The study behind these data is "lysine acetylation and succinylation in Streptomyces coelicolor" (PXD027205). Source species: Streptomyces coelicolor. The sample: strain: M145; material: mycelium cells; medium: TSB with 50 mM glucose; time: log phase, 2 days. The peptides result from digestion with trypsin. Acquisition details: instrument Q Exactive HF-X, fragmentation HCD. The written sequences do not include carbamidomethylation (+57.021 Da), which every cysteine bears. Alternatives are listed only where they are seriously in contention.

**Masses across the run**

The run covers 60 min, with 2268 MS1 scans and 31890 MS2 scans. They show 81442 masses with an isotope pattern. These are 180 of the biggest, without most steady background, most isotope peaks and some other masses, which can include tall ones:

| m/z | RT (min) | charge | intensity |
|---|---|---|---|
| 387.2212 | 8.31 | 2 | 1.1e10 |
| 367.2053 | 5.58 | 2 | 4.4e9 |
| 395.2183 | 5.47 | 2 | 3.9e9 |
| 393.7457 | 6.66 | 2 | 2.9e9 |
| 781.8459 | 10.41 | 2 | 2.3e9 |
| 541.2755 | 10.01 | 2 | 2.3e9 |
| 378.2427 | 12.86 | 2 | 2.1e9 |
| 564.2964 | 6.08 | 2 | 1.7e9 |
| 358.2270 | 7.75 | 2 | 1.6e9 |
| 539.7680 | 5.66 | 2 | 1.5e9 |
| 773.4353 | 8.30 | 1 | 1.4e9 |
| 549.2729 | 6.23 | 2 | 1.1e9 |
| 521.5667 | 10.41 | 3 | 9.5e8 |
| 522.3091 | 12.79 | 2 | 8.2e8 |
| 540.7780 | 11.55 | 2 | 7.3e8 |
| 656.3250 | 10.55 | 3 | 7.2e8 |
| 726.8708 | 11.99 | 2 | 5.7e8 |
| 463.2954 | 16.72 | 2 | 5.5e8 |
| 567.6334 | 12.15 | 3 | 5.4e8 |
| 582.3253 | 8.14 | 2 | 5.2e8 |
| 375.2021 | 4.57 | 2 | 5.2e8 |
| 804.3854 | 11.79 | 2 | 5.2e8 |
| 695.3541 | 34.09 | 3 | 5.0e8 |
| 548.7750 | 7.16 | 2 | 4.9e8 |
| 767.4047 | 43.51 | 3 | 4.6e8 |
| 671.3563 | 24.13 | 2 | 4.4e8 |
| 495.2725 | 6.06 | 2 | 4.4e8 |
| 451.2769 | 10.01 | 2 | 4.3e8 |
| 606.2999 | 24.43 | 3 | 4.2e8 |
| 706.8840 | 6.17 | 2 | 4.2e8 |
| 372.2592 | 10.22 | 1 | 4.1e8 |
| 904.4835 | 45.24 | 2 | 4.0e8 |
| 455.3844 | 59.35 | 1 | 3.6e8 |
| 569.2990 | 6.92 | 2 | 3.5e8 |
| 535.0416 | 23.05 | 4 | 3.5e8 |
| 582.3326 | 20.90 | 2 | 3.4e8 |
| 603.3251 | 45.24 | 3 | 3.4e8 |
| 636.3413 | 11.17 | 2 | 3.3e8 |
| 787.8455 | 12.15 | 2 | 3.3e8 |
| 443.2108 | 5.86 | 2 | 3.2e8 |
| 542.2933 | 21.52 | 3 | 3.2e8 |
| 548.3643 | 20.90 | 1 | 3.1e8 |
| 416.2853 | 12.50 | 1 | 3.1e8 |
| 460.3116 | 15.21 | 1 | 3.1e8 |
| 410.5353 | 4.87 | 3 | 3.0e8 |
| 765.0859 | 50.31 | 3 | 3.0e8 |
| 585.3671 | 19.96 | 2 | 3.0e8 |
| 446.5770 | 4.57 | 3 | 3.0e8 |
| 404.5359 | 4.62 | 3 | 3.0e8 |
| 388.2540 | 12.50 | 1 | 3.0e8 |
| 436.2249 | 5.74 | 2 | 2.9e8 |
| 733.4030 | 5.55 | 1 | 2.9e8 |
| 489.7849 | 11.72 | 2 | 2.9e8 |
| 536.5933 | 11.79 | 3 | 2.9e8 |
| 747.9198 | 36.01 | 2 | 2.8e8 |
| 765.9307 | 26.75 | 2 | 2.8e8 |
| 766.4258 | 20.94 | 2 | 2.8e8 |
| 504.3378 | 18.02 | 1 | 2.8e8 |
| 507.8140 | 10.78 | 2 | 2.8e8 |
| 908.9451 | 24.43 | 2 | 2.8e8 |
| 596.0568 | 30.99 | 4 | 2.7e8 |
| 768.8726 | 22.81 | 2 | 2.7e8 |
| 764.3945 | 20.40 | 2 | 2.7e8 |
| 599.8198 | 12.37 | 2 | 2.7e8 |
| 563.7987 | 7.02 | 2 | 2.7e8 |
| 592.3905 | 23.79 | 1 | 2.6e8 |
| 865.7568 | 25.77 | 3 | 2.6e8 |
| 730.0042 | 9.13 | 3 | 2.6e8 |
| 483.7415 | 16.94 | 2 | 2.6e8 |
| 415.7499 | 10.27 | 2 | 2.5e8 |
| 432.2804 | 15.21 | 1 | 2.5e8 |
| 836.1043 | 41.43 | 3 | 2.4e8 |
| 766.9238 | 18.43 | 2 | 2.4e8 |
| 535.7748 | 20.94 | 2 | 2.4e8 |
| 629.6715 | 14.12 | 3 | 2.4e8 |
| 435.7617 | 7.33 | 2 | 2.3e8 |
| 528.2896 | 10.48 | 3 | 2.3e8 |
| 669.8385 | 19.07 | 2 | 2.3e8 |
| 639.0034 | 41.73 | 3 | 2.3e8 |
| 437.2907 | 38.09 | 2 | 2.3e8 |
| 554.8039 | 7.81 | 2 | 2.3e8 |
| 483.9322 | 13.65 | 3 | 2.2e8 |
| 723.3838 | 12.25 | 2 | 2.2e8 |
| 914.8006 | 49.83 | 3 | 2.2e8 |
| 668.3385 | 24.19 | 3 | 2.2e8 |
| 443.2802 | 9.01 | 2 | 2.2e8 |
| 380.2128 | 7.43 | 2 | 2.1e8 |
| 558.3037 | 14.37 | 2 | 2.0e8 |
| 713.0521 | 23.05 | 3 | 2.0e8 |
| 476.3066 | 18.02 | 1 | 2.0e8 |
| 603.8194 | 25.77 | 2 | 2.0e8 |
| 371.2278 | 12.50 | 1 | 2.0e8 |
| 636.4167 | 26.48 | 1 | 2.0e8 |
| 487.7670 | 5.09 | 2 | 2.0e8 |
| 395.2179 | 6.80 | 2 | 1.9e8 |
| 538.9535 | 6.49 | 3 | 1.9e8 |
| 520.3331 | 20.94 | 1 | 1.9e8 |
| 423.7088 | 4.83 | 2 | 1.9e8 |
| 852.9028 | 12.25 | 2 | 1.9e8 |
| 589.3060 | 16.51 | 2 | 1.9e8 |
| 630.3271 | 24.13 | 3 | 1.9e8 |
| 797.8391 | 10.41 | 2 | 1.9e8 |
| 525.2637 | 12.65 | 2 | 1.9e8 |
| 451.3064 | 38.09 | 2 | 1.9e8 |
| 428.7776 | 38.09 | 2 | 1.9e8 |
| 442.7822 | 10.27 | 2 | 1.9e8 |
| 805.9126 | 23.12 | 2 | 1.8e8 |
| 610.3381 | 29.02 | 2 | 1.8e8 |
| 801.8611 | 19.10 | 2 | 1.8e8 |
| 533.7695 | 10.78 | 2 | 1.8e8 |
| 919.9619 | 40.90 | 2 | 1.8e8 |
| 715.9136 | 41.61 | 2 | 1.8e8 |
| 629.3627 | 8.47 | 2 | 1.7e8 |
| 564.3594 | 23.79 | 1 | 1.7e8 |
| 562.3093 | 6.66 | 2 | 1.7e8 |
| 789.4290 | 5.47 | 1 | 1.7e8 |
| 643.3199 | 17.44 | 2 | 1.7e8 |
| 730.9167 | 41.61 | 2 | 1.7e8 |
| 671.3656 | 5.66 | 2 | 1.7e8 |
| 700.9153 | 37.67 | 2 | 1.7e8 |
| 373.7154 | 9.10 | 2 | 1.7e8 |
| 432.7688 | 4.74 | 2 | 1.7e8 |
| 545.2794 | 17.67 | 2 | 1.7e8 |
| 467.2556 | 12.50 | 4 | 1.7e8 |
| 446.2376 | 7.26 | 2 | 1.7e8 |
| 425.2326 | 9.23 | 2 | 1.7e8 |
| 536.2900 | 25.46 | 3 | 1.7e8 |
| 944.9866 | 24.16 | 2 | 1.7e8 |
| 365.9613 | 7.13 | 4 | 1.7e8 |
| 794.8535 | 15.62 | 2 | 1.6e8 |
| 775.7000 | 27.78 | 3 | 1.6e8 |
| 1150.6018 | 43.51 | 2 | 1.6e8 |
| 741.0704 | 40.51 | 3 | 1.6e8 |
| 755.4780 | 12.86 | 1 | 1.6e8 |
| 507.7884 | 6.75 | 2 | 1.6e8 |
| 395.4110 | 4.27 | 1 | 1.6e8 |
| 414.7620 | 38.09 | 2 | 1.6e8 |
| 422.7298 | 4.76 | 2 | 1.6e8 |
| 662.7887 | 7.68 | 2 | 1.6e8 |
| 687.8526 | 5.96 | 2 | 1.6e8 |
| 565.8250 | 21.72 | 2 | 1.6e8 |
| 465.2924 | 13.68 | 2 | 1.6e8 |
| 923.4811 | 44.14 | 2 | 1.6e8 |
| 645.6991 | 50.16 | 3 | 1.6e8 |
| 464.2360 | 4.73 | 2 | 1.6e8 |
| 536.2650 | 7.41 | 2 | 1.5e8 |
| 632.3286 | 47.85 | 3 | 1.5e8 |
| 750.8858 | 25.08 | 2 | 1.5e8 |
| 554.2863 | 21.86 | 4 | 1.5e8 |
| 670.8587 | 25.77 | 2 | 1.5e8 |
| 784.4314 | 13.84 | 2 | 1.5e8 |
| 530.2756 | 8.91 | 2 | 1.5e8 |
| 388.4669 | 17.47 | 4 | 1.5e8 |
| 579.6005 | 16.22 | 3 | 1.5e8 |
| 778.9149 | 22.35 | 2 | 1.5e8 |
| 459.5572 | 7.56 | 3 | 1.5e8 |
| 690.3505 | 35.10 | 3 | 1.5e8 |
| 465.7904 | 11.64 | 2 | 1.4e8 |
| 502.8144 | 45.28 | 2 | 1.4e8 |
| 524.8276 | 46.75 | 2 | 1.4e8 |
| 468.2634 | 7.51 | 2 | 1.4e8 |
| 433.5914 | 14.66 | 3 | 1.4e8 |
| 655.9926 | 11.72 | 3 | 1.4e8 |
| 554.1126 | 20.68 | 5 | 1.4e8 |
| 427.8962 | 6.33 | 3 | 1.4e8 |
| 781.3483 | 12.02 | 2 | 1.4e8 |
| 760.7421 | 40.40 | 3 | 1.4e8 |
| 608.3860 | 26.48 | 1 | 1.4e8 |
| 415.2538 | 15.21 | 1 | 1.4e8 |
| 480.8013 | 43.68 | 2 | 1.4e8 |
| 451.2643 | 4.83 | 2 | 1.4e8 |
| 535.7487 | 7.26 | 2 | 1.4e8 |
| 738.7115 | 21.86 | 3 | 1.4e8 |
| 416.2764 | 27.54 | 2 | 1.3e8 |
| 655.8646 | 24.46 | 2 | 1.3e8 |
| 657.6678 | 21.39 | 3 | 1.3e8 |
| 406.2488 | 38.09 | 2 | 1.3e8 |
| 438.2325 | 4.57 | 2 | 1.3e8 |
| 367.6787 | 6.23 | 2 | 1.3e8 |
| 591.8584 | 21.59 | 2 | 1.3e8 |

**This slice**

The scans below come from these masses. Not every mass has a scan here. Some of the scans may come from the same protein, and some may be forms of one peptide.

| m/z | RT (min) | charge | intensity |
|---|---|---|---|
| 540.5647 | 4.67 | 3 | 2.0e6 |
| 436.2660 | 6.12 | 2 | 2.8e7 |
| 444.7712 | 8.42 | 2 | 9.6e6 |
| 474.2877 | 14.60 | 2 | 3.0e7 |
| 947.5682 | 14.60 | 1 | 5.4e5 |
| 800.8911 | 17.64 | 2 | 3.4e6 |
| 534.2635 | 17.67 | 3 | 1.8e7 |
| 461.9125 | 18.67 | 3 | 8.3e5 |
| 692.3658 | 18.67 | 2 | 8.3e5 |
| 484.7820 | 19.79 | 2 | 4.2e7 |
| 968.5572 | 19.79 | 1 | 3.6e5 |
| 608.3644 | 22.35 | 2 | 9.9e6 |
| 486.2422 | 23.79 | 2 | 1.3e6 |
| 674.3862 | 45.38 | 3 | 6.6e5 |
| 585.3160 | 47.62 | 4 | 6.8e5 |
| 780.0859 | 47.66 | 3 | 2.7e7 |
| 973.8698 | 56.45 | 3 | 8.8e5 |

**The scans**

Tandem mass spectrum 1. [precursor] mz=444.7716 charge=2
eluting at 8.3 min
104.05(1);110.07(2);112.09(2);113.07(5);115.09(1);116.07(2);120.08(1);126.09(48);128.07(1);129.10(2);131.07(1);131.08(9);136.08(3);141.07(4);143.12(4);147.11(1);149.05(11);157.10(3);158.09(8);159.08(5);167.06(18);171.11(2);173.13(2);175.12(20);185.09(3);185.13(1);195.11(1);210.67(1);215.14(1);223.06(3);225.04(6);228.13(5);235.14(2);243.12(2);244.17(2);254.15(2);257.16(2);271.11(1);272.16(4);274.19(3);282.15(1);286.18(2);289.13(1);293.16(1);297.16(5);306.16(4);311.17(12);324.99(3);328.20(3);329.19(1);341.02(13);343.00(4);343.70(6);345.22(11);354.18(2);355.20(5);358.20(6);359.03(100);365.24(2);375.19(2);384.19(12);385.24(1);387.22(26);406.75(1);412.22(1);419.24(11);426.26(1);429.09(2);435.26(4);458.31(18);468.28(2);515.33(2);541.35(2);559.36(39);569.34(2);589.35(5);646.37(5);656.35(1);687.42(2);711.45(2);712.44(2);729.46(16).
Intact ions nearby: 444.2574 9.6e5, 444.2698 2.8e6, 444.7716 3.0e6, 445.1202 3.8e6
Peptide matches:
* GTK[Acetyl]TLAVR picked at isotope +1 | 0.99
Matched peaks: 112.09 = R-17 immonium, 126.09 = K(ac)-17 immonium, 131.08 = a2, 141.07 = b2-18, 143.12 = K(ac) immonium, 158.09 = y1-17, 159.08 = b2, 175.12 = y1, 257.16 = y2-17, 272.16 = b5^2, 274.19 = y2, 286.18 = int TLA, 311.17 = b3-18, 328.20 = y3-17, 329.19 = b3, 345.22 = y3, 365.24 = y6^2, 385.24 = int K[Acetyl]TL, 406.75 = y7-18^2, 412.22 = b4-18, 435.26 = precursor-18^2, 458.31 = y4, 541.35 = y5-18, 559.36 = y5, 711.45 = y6-18, 729.46 = y6

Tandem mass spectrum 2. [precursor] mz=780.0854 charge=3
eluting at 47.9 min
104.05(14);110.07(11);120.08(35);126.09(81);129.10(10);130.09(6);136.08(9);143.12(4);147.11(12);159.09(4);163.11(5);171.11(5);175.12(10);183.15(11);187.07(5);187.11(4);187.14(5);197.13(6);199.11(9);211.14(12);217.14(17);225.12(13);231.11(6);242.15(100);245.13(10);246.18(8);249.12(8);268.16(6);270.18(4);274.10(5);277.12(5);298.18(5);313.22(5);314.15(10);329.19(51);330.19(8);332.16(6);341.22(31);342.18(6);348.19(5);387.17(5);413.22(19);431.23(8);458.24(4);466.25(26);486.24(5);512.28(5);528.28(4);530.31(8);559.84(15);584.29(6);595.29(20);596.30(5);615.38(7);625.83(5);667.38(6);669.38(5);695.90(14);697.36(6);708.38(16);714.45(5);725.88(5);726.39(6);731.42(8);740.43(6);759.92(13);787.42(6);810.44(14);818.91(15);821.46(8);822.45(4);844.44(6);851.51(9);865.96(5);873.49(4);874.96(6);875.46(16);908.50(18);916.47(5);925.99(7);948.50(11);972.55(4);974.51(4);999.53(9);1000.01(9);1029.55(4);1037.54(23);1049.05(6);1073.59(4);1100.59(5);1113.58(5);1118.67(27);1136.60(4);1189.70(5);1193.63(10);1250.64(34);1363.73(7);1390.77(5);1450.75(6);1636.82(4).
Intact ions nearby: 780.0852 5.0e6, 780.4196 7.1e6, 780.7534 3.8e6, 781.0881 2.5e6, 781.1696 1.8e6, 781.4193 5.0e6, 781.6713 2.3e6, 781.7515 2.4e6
Peptide matches:
* AK[Acetyl]VFTLGESLGGVESLIEHPGR | 0.99
Matched peaks: 110.07 = H immonium, 120.08 = F immonium, 126.09 = K(ac)-17 immonium, 143.12 = K(ac) immonium, 171.11 = b3^2, 175.12 = y1, 187.07 = int GE, 225.12 = b2-17, 231.11 = int FT-18, 242.15 = b2, 249.12 = int FT, 270.18 = int K[Acetyl]V, 274.10 = int GES, 313.22 = a3, 329.19 = y3, 341.22 = b3, 348.19 = int VFT, 466.25 = y4, 595.29 = y5, 625.83 = y12^2, 708.38 = y6, 725.88 = y14^2, 818.91 = y16^2, 821.46 = y7, 875.46 = y17^2, 908.50 = y8, 925.99 = y18^2, 999.53 = y19^2, 1037.54 = y9, 1049.05 = y20^2, 1136.60 = y10, 1193.63 = y11, 1250.64 = y12, 1363.73 = y13, 1450.75 = y14, 1636.82 = y16

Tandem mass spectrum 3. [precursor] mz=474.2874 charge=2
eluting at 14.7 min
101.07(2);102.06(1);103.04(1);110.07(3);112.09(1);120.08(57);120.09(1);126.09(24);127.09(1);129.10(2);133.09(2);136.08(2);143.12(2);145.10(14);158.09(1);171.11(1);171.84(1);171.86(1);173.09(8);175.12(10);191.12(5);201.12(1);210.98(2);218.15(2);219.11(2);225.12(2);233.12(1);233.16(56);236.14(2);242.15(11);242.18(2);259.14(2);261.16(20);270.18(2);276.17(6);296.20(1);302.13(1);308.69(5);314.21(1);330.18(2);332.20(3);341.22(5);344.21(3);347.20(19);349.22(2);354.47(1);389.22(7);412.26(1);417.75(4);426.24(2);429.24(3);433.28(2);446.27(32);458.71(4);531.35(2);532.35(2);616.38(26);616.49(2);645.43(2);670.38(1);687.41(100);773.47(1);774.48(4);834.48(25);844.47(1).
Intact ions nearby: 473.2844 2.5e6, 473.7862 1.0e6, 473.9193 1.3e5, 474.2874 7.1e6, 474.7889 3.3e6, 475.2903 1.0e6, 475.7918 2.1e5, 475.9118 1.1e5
Peptide matches:
* LFAK[Acetyl]VATR | 0.99
Matched peaks: 112.09 = R-17 immonium, 120.08 = F immonium, 126.09 = K(ac)-17 immonium, 143.12 = K(ac) immonium, 145.10 = int AT-28, 158.09 = y1-17, 171.11 = int VA, 173.09 = int AT, 175.12 = y1, 191.12 = int FA-28, 219.11 = int FA, 233.16 = a2, 242.15 = int AK[Acetyl], 242.18 = int K[Acetyl]V-28, 259.14 = y2-17, 261.16 = b2, 270.18 = int K[Acetyl]V, 276.17 = y2, 308.69 = y5^2, 330.18 = y3-17, 332.20 = b3, 341.22 = int AK[Acetyl]V, 344.21 = y6^2, 347.20 = y3, 389.22 = int FAK[Acetyl], 412.26 = int AK[Acetyl]VA, 417.75 = y7^2, 429.24 = y4-17, 446.27 = y4, 616.38 = y5, 687.41 = y6, 834.48 = y7

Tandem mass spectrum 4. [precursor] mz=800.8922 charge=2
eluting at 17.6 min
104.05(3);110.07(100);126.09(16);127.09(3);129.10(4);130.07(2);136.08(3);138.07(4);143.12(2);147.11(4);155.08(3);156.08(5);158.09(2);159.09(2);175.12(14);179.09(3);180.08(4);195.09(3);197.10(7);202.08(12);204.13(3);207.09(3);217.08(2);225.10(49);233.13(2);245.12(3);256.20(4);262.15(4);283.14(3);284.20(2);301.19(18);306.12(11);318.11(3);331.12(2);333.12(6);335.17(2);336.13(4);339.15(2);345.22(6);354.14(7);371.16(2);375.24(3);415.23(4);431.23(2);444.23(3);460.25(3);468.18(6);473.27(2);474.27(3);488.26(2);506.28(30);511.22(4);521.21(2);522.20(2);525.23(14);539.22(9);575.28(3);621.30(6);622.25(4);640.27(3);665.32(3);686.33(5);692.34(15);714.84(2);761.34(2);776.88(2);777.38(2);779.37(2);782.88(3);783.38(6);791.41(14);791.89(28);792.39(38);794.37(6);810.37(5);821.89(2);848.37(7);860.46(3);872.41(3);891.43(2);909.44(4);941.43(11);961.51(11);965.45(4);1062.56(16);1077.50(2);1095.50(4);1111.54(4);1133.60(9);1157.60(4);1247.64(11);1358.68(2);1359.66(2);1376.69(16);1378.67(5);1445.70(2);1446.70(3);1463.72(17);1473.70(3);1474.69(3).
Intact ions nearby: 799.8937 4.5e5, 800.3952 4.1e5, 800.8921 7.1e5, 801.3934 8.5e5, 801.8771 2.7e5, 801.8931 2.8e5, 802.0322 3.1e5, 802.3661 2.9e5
Peptide matches:
* HSENATK[Acetyl]VADMLSR | 0.99
Matched peaks: 104.05 = M immonium, 110.07 = H immonium, 126.09 = K(ac)-17 immonium, 143.12 = K(ac) immonium, 158.09 = y1-17, 175.12 = y1, 197.10 = a2, 207.09 = b2-18, 217.08 = int SE, 225.10 = b2, 245.12 = y2-17, 262.15 = y2, 331.12 = int SEN, 336.13 = b3-18, 354.14 = b3, 375.24 = y3, 468.18 = b4, 506.28 = y4, 511.22 = a5, 521.21 = b5-18, 522.20 = b5-17, 539.22 = b5, 621.30 = y5, 640.27 = b6, 692.34 = y6, 791.41 = y7, 791.89 = precursor-18^2, 792.39 = precursor-18^2 iso1, 810.37 = b7, 891.43 = b8-18, 909.44 = b8, 961.51 = y8, 1062.56 = y9, 1077.50 = b10-18, 1095.50 = b10, 1133.60 = y10, 1247.64 = y11, 1358.68 = y12-18, 1359.66 = y12-17, 1376.69 = y12, 1445.70 = y13-18, 1446.70 = y13-18 iso1, 1463.72 = y13

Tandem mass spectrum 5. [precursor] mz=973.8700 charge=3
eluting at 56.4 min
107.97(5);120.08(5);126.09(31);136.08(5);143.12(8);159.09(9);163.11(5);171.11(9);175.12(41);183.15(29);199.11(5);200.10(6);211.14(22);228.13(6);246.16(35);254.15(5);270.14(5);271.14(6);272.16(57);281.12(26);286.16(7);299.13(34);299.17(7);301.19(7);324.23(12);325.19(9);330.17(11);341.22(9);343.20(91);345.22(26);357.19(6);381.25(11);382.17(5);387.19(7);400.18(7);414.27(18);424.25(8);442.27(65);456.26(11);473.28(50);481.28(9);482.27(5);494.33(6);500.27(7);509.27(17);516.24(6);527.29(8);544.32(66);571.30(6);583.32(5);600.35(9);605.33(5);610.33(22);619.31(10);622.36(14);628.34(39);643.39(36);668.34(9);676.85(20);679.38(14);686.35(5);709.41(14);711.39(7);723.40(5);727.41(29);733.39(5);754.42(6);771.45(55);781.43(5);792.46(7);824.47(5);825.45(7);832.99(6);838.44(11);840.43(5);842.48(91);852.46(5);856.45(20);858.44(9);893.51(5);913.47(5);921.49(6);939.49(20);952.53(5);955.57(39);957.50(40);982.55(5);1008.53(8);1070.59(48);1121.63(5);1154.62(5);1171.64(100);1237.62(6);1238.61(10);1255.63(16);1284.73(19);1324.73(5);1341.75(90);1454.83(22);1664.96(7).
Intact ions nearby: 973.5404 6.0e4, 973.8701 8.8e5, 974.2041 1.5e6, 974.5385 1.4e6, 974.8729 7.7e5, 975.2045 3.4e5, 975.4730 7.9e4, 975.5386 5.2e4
Peptide matches:
* TK[Acetyl]AVWVETPSNPLLGITDIAQVAQVAR | 0.99
Matched peaks: 126.09 = K(ac)-17 immonium, 143.12 = K(ac) immonium, 159.09 = W immonium, 171.11 = int AV, 175.12 = y1, 183.15 = int PL-28, 199.11 = int TP, 200.10 = int AQ, 211.14 = int PL, 228.13 = int QV, 246.16 = y2, 254.15 = b2-18, 272.16 = b2, 281.12 = int PSN-18, 286.16 = int VW, 299.13 = int PSN, 299.17 = int AQV, 324.23 = int PLL, 325.19 = b3-18, 330.17 = int VET, 341.22 = int K[Acetyl]AV, 343.20 = b3, 345.22 = y3, 357.19 = int AVW, 381.25 = int PLLG, 387.19 = int GITD, 400.18 = int TPSN, 414.27 = a4, 424.25 = b4-18, 442.27 = b4, 456.26 = y4-17, 473.28 = y4, 494.33 = int PLLGI, 509.27 = int PSNPL, 516.24 = int WVET, 527.29 = y5-17, 544.32 = y5, 600.35 = a5, 610.33 = b5-18, 619.31 = b11-18^2, 622.36 = int PSNPLL, 628.34 = b5, 643.39 = y6, 668.34 = b12-17^2, 676.85 = b12^2, 709.41 = b6-18, 727.41 = b6, 733.39 = b13^2, 754.42 = y7-17, 771.45 = y7, 824.47 = y16-17^2, 825.45 = y8-17, 832.99 = y16^2, 838.44 = b7-18, 842.48 = y8, 856.45 = b7, 939.49 = b8-18, 955.57 = y9, 957.50 = b8, 1070.59 = y10, 1154.62 = y11-17, 1171.64 = y11, 1237.62 = b11-18, 1238.61 = b11-17, 1255.63 = b11, 1284.73 = y12, 1341.75 = y13, 1454.83 = y14, 1664.96 = y16

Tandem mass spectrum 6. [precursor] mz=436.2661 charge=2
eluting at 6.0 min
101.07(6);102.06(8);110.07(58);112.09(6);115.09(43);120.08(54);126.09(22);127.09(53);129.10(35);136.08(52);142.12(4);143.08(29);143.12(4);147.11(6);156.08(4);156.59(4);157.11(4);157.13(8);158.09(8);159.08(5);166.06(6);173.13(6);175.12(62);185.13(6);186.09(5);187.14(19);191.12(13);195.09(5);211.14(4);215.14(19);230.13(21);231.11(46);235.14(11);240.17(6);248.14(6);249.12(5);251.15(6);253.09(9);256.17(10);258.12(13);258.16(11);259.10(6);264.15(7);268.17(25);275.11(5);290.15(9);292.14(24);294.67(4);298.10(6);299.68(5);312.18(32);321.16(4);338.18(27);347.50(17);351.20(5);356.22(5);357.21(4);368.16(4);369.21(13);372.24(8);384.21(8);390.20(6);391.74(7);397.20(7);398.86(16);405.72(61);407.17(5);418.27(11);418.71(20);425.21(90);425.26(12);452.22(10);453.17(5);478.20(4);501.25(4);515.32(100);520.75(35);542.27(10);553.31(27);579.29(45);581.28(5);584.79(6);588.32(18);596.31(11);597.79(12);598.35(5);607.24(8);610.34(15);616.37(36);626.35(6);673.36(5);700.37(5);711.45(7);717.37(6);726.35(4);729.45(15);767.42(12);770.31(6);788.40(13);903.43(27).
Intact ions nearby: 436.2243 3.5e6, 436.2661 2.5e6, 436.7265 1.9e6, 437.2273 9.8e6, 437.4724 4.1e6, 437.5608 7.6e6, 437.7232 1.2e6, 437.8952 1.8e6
Peptide matches:
* AALTPK[Acetyl]TK | 0.98
Matched peaks: 115.09 = a2, 126.09 = K(ac)-17 immonium, 129.10 = y1-18, 143.08 = b2, 143.12 = K(ac) immonium, 147.11 = y1, 256.17 = b3, 258.16 = y4^2, 299.68 = y5-18^2, 356.22 = y6-18^2, 357.21 = b4, 391.74 = y7-18^2, 418.27 = y3, 515.32 = y4, 598.35 = y5-18, 616.37 = y5, 711.45 = y6-18, 729.45 = y6

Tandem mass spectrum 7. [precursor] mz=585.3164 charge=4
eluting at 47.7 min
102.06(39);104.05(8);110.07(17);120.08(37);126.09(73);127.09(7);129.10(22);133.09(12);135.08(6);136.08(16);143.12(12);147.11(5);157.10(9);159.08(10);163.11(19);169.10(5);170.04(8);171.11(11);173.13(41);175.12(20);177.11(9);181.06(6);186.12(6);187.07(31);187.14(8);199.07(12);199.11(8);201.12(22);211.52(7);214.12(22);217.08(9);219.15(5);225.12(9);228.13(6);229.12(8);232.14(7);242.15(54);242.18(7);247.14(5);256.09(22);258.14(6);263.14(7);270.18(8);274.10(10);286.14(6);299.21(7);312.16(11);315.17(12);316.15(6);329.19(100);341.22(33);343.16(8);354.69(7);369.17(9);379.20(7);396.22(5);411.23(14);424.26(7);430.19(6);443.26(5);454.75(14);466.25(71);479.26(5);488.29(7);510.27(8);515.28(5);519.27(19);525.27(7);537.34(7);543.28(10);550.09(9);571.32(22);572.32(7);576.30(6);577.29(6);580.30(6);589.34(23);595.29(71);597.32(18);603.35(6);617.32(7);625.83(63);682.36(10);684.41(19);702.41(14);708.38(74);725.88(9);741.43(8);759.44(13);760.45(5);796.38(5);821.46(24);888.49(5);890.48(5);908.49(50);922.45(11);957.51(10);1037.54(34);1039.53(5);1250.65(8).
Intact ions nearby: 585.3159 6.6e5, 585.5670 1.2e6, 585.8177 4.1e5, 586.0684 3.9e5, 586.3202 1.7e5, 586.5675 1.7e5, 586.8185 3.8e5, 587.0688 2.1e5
The same neutral mass as scan 2, in a different charge state and at about the same time. The peaks in common include that scan's y5, y6, y7, y8, y9, y12, y12^2 and y14^2.
Peptide matches:
* AK[Acetyl]VFTLGESLGGVESLIEHPGR | 0.90
* [Acetyl]-AKVFTLGESLGGVESLIEHPGR | 0.05
Matched peaks (first sequence): 102.06 = E immonium, 110.07 = H immonium, 120.08 = F immonium, 126.09 = K(ac)-17 immonium, 129.10 = int GV-28, 143.12 = K(ac) immonium, 157.10 = int GV, 159.08 = int GE-28, 171.11 = b3^2, 173.13 = int SL-28, 175.12 = y1, 187.07 = int GE, 199.07 = int ES-18, 201.12 = int SL, 214.12 = int GGV, 217.08 = int ES, 219.15 = int VF-28, 225.12 = b2-17, 228.13 = int LGG, 229.12 = int VE, 232.14 = y2, 242.15 = b2, 247.14 = int VF, 256.09 = int GES-18, 258.14 = int SLG, 270.18 = int K[Acetyl]V, 274.10 = int GES, 286.14 = int GVE, 315.17 = int SLGG, 316.15 = int VES, 329.19 = y3, 341.22 = b3, 343.16 = int GGVE, 354.69 = y6^2, 411.23 = y7^2, 454.75 = y8^2, 466.25 = y4, 479.26 = b9-18^2, 488.29 = b4, 510.27 = y9-18^2, 519.27 = y9^2, 571.32 = b5-18, 572.32 = b5-17, 577.29 = y5-18, 589.34 = b5, 595.29 = y5, 597.32 = y11^2, 617.32 = y12-17^2, 625.83 = y12^2, 682.36 = y13^2, 684.41 = b6-18, 702.41 = b6, 708.38 = y6, 725.88 = y14^2, 741.43 = b7-18, 759.44 = b7, 821.46 = y7, 888.49 = b8, 890.48 = y8-18, 908.49 = y8, 957.51 = b9-18, 1037.54 = y9, 1250.65 = y12

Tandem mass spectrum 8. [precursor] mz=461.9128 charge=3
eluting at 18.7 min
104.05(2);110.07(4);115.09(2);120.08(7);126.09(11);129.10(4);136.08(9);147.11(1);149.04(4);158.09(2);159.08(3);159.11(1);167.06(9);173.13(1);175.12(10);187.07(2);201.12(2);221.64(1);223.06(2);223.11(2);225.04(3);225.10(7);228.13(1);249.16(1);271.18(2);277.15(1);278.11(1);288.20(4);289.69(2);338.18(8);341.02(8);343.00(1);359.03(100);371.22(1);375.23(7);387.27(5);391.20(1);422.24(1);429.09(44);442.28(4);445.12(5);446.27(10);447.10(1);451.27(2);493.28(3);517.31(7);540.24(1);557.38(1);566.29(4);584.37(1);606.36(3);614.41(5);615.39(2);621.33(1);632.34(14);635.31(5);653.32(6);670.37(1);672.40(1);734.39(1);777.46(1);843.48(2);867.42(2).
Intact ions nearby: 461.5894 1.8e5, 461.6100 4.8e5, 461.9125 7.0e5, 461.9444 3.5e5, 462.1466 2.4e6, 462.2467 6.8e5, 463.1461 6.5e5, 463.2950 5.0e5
Peptide matches:
* SHLLDSVDAASLR | 0.99
Matched peaks: 110.07 = H immonium, 158.09 = y1-17, 175.12 = y1, 225.10 = b2, 271.18 = y2-17, 288.20 = y2, 338.18 = b3, 375.23 = y3, 446.27 = y4, 451.27 = b4, 517.31 = y5, 566.29 = b5, 632.34 = y6, 635.31 = b6-18, 653.32 = b6, 734.39 = b7-18, 867.42 = b8

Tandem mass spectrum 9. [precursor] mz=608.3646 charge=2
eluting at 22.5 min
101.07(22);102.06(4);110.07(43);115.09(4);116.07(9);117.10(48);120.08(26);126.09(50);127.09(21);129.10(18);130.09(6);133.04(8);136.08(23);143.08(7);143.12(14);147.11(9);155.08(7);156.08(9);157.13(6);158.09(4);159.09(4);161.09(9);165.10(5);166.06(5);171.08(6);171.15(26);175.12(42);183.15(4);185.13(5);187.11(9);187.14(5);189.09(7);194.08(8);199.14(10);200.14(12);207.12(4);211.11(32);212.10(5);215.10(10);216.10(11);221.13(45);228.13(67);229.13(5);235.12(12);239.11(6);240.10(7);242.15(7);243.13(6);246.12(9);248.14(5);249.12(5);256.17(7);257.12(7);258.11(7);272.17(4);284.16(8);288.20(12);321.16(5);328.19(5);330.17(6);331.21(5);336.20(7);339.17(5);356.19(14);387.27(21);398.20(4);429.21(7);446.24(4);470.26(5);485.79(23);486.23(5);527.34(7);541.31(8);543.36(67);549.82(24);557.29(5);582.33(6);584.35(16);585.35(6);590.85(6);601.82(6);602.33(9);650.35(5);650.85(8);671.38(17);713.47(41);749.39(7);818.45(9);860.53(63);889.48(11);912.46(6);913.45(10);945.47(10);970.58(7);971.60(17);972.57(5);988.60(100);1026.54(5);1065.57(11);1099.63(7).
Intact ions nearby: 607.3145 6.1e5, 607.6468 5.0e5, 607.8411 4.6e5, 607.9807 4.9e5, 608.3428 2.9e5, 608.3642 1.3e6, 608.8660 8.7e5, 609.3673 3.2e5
Peptide matches:
* VQQFK[Acetyl]GVVIR | 0.99
Matched peaks: 101.07 = Q immonium, 120.08 = F immonium, 126.09 = K(ac)-17 immonium, 143.12 = K(ac) immonium, 158.09 = y1-17, 175.12 = y1, 200.14 = a2, 211.11 = b2-17, 228.13 = b2, 256.17 = int GVV, 288.20 = y2, 339.17 = b3-17, 356.19 = b3, 387.27 = y3, 446.24 = int QFK[Acetyl], 486.23 = b4-17, 543.36 = y5, 713.47 = y6, 860.53 = y7, 988.60 = y8, 1099.63 = y9-17

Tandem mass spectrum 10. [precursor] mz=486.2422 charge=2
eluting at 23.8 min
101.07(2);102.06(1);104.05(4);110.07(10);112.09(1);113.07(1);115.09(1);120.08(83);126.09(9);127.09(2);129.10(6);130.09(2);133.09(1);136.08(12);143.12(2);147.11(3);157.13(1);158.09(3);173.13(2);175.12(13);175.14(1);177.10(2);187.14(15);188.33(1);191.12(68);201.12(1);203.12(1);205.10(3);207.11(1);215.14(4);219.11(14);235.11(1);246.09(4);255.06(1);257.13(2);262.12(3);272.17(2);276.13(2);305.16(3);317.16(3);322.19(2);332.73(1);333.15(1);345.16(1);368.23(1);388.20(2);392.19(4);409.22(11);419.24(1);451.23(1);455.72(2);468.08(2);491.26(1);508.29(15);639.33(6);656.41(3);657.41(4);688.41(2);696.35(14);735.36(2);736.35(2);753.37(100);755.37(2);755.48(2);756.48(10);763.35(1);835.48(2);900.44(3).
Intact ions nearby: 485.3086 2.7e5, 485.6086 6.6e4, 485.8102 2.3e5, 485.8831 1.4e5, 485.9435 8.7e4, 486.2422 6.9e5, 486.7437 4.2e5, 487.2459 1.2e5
Peptide matches:
* AFGGMVSFR | 0.99
Matched peaks: 104.05 = M immonium, 112.09 = R-17 immonium, 120.08 = F immonium, 158.09 = y1-17, 175.12 = y1, 177.10 = int FG-28, 191.12 = a2, 205.10 = int FG, 207.11 = int SF-28, 219.11 = b2, 235.11 = int SF, 246.09 = int GGM, 262.12 = int FGG, 276.13 = b3, 305.16 = y2-17, 322.19 = y2, 333.15 = b4, 345.16 = int GGMV, 392.19 = y3-17, 409.22 = y3, 491.26 = y4-17, 508.29 = y4, 639.33 = y5, 696.35 = y6, 735.36 = y7-18, 753.37 = y7, 900.44 = y8

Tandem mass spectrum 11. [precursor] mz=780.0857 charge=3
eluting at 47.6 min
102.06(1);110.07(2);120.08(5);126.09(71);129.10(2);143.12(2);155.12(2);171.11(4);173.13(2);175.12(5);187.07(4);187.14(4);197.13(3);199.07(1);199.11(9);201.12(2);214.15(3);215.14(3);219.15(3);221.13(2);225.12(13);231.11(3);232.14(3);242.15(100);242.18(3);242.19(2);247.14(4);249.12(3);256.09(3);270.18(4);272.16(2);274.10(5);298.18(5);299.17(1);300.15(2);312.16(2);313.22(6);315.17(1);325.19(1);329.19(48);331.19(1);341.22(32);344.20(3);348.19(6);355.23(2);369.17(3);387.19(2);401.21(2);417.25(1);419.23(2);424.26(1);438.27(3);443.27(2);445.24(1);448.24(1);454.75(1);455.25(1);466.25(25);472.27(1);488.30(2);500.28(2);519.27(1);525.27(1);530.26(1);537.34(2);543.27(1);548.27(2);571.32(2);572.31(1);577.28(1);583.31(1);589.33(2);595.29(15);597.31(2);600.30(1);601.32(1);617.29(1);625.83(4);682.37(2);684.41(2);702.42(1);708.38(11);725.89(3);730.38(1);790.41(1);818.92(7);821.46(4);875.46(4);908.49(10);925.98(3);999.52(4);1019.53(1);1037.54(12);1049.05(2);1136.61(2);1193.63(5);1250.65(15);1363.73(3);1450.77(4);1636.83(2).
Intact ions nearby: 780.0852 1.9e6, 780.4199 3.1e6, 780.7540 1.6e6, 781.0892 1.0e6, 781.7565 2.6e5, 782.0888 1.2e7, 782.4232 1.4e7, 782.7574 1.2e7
The same precursor as scan 2 and at about the same time. Shared peaks include scan 2's y14, y14^2, y16, y16^2, y17^2, y18^2, y19^2 and y20^2.
Peptide matches:
* AK[Acetyl]VFTLGESLGGVESLIEHPGR | 0.99
Matched peaks: 102.06 = E immonium, 110.07 = H immonium, 120.08 = F immonium, 126.09 = K(ac)-17 immonium, 143.12 = K(ac) immonium, 171.11 = b3^2, 173.13 = int SL-28, 175.12 = y1, 187.07 = int GE, 187.14 = int TL-28, 197.13 = int TL-18, 201.12 = int SL, 214.15 = a2, 215.14 = int TL, 219.15 = int VF-28, 221.13 = int FT-28, 225.12 = b2-17, 231.11 = int FT-18, 232.14 = y2, 242.15 = b2, 247.14 = int VF, 249.12 = int FT, 256.09 = int GES-18, 270.18 = int K[Acetyl]V, 272.16 = int TLG, 274.10 = int GES, 300.15 = int LGE, 313.22 = a3, 315.17 = int SLGG, 329.19 = y3, 341.22 = b3, 348.19 = int VFT, 387.19 = int LGES, 401.21 = int TLGE, 419.23 = int FTLG, 448.24 = y4-18, 454.75 = y8^2, 455.25 = y8^2 iso1, 466.25 = y4, 519.27 = y9^2, 571.32 = b5-18, 572.31 = b5-17, 577.28 = y5-18, 589.33 = b5, 595.29 = y5, 597.31 = y11^2, 625.83 = y12^2, 682.37 = y13^2, 684.41 = b6-18, 702.42 = b6, 708.38 = y6, 725.89 = y14^2, 790.41 = y15^2, 818.92 = y16^2, 821.46 = y7, 875.46 = y17^2, 908.49 = y8, 925.98 = y18^2, 999.52 = y19^2, 1019.53 = y9-18, 1037.54 = y9, 1049.05 = y20^2, 1136.61 = y10, 1193.63 = y11, 1250.65 = y12, 1363.73 = y13, 1450.77 = y14, 1636.83 = y16

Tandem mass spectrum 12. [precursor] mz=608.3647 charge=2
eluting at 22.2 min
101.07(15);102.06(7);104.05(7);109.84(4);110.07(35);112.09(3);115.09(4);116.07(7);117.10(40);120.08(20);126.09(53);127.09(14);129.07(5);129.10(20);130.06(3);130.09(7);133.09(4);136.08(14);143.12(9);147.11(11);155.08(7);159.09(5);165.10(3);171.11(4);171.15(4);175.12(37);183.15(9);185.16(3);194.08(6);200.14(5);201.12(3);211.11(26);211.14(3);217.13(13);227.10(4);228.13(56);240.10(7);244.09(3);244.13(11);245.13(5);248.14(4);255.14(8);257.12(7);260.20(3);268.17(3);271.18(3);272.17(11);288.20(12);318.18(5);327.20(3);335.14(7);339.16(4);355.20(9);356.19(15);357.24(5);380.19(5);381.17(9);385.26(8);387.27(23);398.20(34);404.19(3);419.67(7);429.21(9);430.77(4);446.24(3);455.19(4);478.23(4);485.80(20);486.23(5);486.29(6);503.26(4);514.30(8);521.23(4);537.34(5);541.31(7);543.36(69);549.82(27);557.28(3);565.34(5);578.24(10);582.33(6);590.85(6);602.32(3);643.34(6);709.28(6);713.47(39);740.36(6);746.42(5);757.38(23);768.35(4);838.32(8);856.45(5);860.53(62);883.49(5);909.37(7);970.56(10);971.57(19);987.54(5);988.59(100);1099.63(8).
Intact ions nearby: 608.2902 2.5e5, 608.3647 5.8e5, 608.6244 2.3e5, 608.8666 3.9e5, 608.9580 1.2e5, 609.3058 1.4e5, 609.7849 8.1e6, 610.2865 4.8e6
The same precursor as scan 9 and at about the same time. Shared peaks include that scan's b3, y1, y2, y3, y5, y6, y7 and y8.
Peptide matches:
* VQQFK[Acetyl]GVVIR | 0.99
Matched peaks: 101.07 = Q immonium, 112.09 = R-17 immonium, 120.08 = F immonium, 126.09 = K(ac)-17 immonium, 143.12 = K(ac) immonium, 175.12 = y1, 200.14 = a2, 211.11 = b2-17, 228.13 = b2, 257.12 = int QQ, 271.18 = y2-17, 288.20 = y2, 318.18 = int FK[Acetyl], 327.20 = int K[Acetyl]GV, 339.16 = b3-17, 356.19 = b3, 357.24 = y6^2, 387.27 = y3, 404.19 = int QQF, 430.77 = y7^2, 446.24 = int QFK[Acetyl], 486.23 = b4-17, 486.29 = y8-17^2, 503.26 = b4, 543.36 = y5, 713.47 = y6, 860.53 = y7, 971.57 = y8-17, 988.59 = y8, 1099.63 = y9-17

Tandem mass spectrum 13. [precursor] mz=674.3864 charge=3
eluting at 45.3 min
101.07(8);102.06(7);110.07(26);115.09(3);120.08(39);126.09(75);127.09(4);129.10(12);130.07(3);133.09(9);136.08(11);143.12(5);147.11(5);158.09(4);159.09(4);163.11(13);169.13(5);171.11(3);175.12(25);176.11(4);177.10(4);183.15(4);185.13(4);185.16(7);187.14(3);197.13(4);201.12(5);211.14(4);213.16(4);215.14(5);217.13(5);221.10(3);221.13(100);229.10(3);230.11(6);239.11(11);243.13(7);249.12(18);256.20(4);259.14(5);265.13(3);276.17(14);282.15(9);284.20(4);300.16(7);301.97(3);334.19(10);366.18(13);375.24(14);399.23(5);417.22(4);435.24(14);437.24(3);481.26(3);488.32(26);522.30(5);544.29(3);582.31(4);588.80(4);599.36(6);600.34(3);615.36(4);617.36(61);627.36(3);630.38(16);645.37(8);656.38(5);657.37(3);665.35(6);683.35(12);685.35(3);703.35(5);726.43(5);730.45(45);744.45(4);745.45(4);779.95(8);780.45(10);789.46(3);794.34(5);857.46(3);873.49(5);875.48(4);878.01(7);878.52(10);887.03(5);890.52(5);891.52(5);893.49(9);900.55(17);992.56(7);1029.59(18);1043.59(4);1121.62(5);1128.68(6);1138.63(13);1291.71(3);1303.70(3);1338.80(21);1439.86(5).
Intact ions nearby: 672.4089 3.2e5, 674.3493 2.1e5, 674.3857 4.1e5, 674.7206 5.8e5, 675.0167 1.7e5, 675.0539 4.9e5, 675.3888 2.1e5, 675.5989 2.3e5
Peptide matches:
* TFPVHTPIVEK[Acetyl]IELVTR | 0.99
Matched peaks: 102.06 = E immonium, 110.07 = H immonium, 120.08 = F immonium, 126.09 = K(ac)-17 immonium, 143.12 = K(ac) immonium, 158.09 = y1-17, 169.13 = int PV-28, 175.12 = y1, 183.15 = int PI-28, 185.16 = int IV-28, 197.13 = int PV, 201.12 = int VT, 211.14 = int PI, 213.16 = int IV, 215.14 = int IE-28, 221.10 = int HT-18, 221.13 = a2, 239.11 = int HT, 243.13 = int IE, 249.12 = b2, 256.20 = int K[Acetyl]I-28, 259.14 = y2-17, 276.17 = y2, 282.15 = int EK[Acetyl]-18, 284.20 = int K[Acetyl]I, 300.16 = int EK[Acetyl], 334.19 = int PVH, 375.24 = y3, 399.23 = int VEK[Acetyl], 435.24 = int PVHT, 488.32 = y4, 582.31 = b5, 599.36 = y5-18, 600.34 = y5-17, 617.36 = y5, 645.37 = int PVHTPI, 665.35 = b6-18, 683.35 = b6, 730.45 = y6, 779.95 = y13-18^2, 780.45 = y13-17^2, 873.49 = b15^2, 875.48 = b8-18, 878.01 = y15-18^2, 878.52 = y15-18^2 iso1, 887.03 = y15^2, 893.49 = b8, 900.55 = y7, 992.56 = b9, 1029.59 = y8, 1128.68 = y9, 1291.71 = b11, 1338.80 = y11, 1439.86 = y12

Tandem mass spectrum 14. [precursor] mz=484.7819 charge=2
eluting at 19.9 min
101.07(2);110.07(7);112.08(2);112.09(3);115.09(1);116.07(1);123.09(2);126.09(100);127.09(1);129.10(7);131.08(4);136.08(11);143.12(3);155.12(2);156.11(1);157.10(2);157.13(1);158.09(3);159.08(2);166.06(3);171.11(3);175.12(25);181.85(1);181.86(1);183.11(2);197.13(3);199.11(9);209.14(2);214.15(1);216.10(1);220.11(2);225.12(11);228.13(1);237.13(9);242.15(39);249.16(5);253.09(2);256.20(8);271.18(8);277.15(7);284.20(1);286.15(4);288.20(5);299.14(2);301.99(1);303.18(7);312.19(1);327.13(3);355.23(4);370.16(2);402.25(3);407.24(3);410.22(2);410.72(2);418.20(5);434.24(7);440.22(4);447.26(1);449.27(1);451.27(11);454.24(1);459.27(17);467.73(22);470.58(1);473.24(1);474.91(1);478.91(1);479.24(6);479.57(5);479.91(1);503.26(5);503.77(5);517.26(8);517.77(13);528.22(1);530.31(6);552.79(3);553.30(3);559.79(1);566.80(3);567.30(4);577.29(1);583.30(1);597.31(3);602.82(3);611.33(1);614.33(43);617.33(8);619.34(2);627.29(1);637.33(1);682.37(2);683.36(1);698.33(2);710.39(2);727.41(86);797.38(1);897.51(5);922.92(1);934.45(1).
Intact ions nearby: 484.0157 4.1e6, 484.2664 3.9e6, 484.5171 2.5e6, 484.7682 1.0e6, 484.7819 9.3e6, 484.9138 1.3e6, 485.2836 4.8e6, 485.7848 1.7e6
Peptide matches:
* AK[Acetyl]LYYLR | 0.99
Matched peaks: 112.09 = R-17 immonium, 126.09 = K(ac)-17 immonium, 136.08 = Y immonium, 143.12 = K(ac) immonium, 158.09 = y1-17, 175.12 = y1, 214.15 = a2, 225.12 = b2-17, 242.15 = b2, 249.16 = int LY-28, 256.20 = int K[Acetyl]L-28, 271.18 = y2-17, 277.15 = int LY, 284.20 = int K[Acetyl]L, 288.20 = y2, 299.14 = int YY-28, 327.13 = int YY, 355.23 = b3, 434.24 = y3-17, 440.22 = int LYY, 447.26 = int K[Acetyl]LY, 449.27 = y6^2, 451.27 = y3, 553.30 = int LYYL, 597.31 = y4-17, 614.33 = y4, 710.39 = y5-17, 727.41 = y5, 897.51 = y6

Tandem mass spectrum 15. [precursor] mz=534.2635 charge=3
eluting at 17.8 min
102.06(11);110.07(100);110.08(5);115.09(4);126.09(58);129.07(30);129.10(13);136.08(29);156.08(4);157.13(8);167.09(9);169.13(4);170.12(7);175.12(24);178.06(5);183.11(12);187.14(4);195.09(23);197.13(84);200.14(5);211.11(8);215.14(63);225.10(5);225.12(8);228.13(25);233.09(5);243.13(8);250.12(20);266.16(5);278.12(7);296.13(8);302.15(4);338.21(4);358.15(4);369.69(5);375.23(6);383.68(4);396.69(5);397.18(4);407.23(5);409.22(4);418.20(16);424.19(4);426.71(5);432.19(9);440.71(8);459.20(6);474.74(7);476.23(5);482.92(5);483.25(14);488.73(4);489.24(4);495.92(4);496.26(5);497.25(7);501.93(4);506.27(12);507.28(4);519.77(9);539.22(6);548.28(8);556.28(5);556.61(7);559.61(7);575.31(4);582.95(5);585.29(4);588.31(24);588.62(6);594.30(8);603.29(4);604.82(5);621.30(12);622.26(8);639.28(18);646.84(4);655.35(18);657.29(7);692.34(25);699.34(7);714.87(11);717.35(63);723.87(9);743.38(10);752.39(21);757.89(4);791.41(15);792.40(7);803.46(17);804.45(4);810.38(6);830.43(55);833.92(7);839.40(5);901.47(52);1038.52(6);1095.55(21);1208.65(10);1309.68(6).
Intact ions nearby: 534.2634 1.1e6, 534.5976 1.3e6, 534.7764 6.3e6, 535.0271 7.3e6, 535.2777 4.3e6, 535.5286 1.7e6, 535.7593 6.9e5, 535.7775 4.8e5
Same neutral mass as scan 4, at another charge and at about the same time. The peaks in common include that scan's b5, b7, y1, y3, y4, y5, y6 and y7.
Peptide matches:
* HSENATK[Acetyl]VADMLSR | 0.99
Matched peaks: 102.06 = E immonium, 110.07 = H immonium, 126.09 = K(ac)-17 immonium, 175.12 = y1, 225.10 = b2, 302.15 = y5-18^2, 375.23 = y3, 396.69 = b7-18^2, 489.24 = y4-17, 506.27 = y4, 539.22 = b5, 603.29 = y5-18, 621.30 = y5, 692.34 = y6, 791.41 = y7, 810.38 = b7

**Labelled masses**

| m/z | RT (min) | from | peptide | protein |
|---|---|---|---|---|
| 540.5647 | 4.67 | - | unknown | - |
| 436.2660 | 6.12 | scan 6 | AALTPK[Acetyl]TK | metB |
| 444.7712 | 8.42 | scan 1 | GTK[Acetyl]TLAVR picked at isotope +1 | metB |
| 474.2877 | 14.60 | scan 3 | LFAK[Acetyl]VATR | metB |
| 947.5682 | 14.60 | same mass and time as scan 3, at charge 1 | LFAK[Acetyl]VATR | metB |
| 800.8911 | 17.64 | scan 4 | HSENATK[Acetyl]VADMLSR | metB |
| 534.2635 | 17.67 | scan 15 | HSENATK[Acetyl]VADMLSR | metB |
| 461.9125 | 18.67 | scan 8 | SHLLDSVDAASLR | rplS |
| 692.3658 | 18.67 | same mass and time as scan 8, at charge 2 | SHLLDSVDAASLR | rplS |
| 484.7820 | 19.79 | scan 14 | AK[Acetyl]LYYLR | rplS |
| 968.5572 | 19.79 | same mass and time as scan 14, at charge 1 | AK[Acetyl]LYYLR | rplS |
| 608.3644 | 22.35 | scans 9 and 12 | VQQFK[Acetyl]GVVIR | rplS |
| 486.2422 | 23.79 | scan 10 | AFGGMVSFR | metB |
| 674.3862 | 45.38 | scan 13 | TFPVHTPIVEK[Acetyl]IELVTR | rplS |
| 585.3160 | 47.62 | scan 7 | AK[Acetyl]VFTLGESLGGVESLIEHPGR (site uncertain) | metB |
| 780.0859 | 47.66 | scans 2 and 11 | AK[Acetyl]VFTLGESLGGVESLIEHPGR | metB |
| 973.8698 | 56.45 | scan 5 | TK[Acetyl]AVWVETPSNPLLGITDIAQVAQVAR | metB |

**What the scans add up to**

- Scans 1, 2, 3, 4, 5, 6, 7, 10, 11 and 15: 7 peptides of Cystathionine gamma-synthase (metB, Q9EWF9). These scans cover residues 115-122, 140-172, 252-259, 263-276, 303-311 and 326-347 of its 386 residues.
- Scans 8, 9, 12, 13 and 14: 4 peptides of Large ribosomal subunit protein bL19 (rplS, P0A477). These scans cover residues 2-14, 40-49, 73-89 and 95-101 of its 116 residues.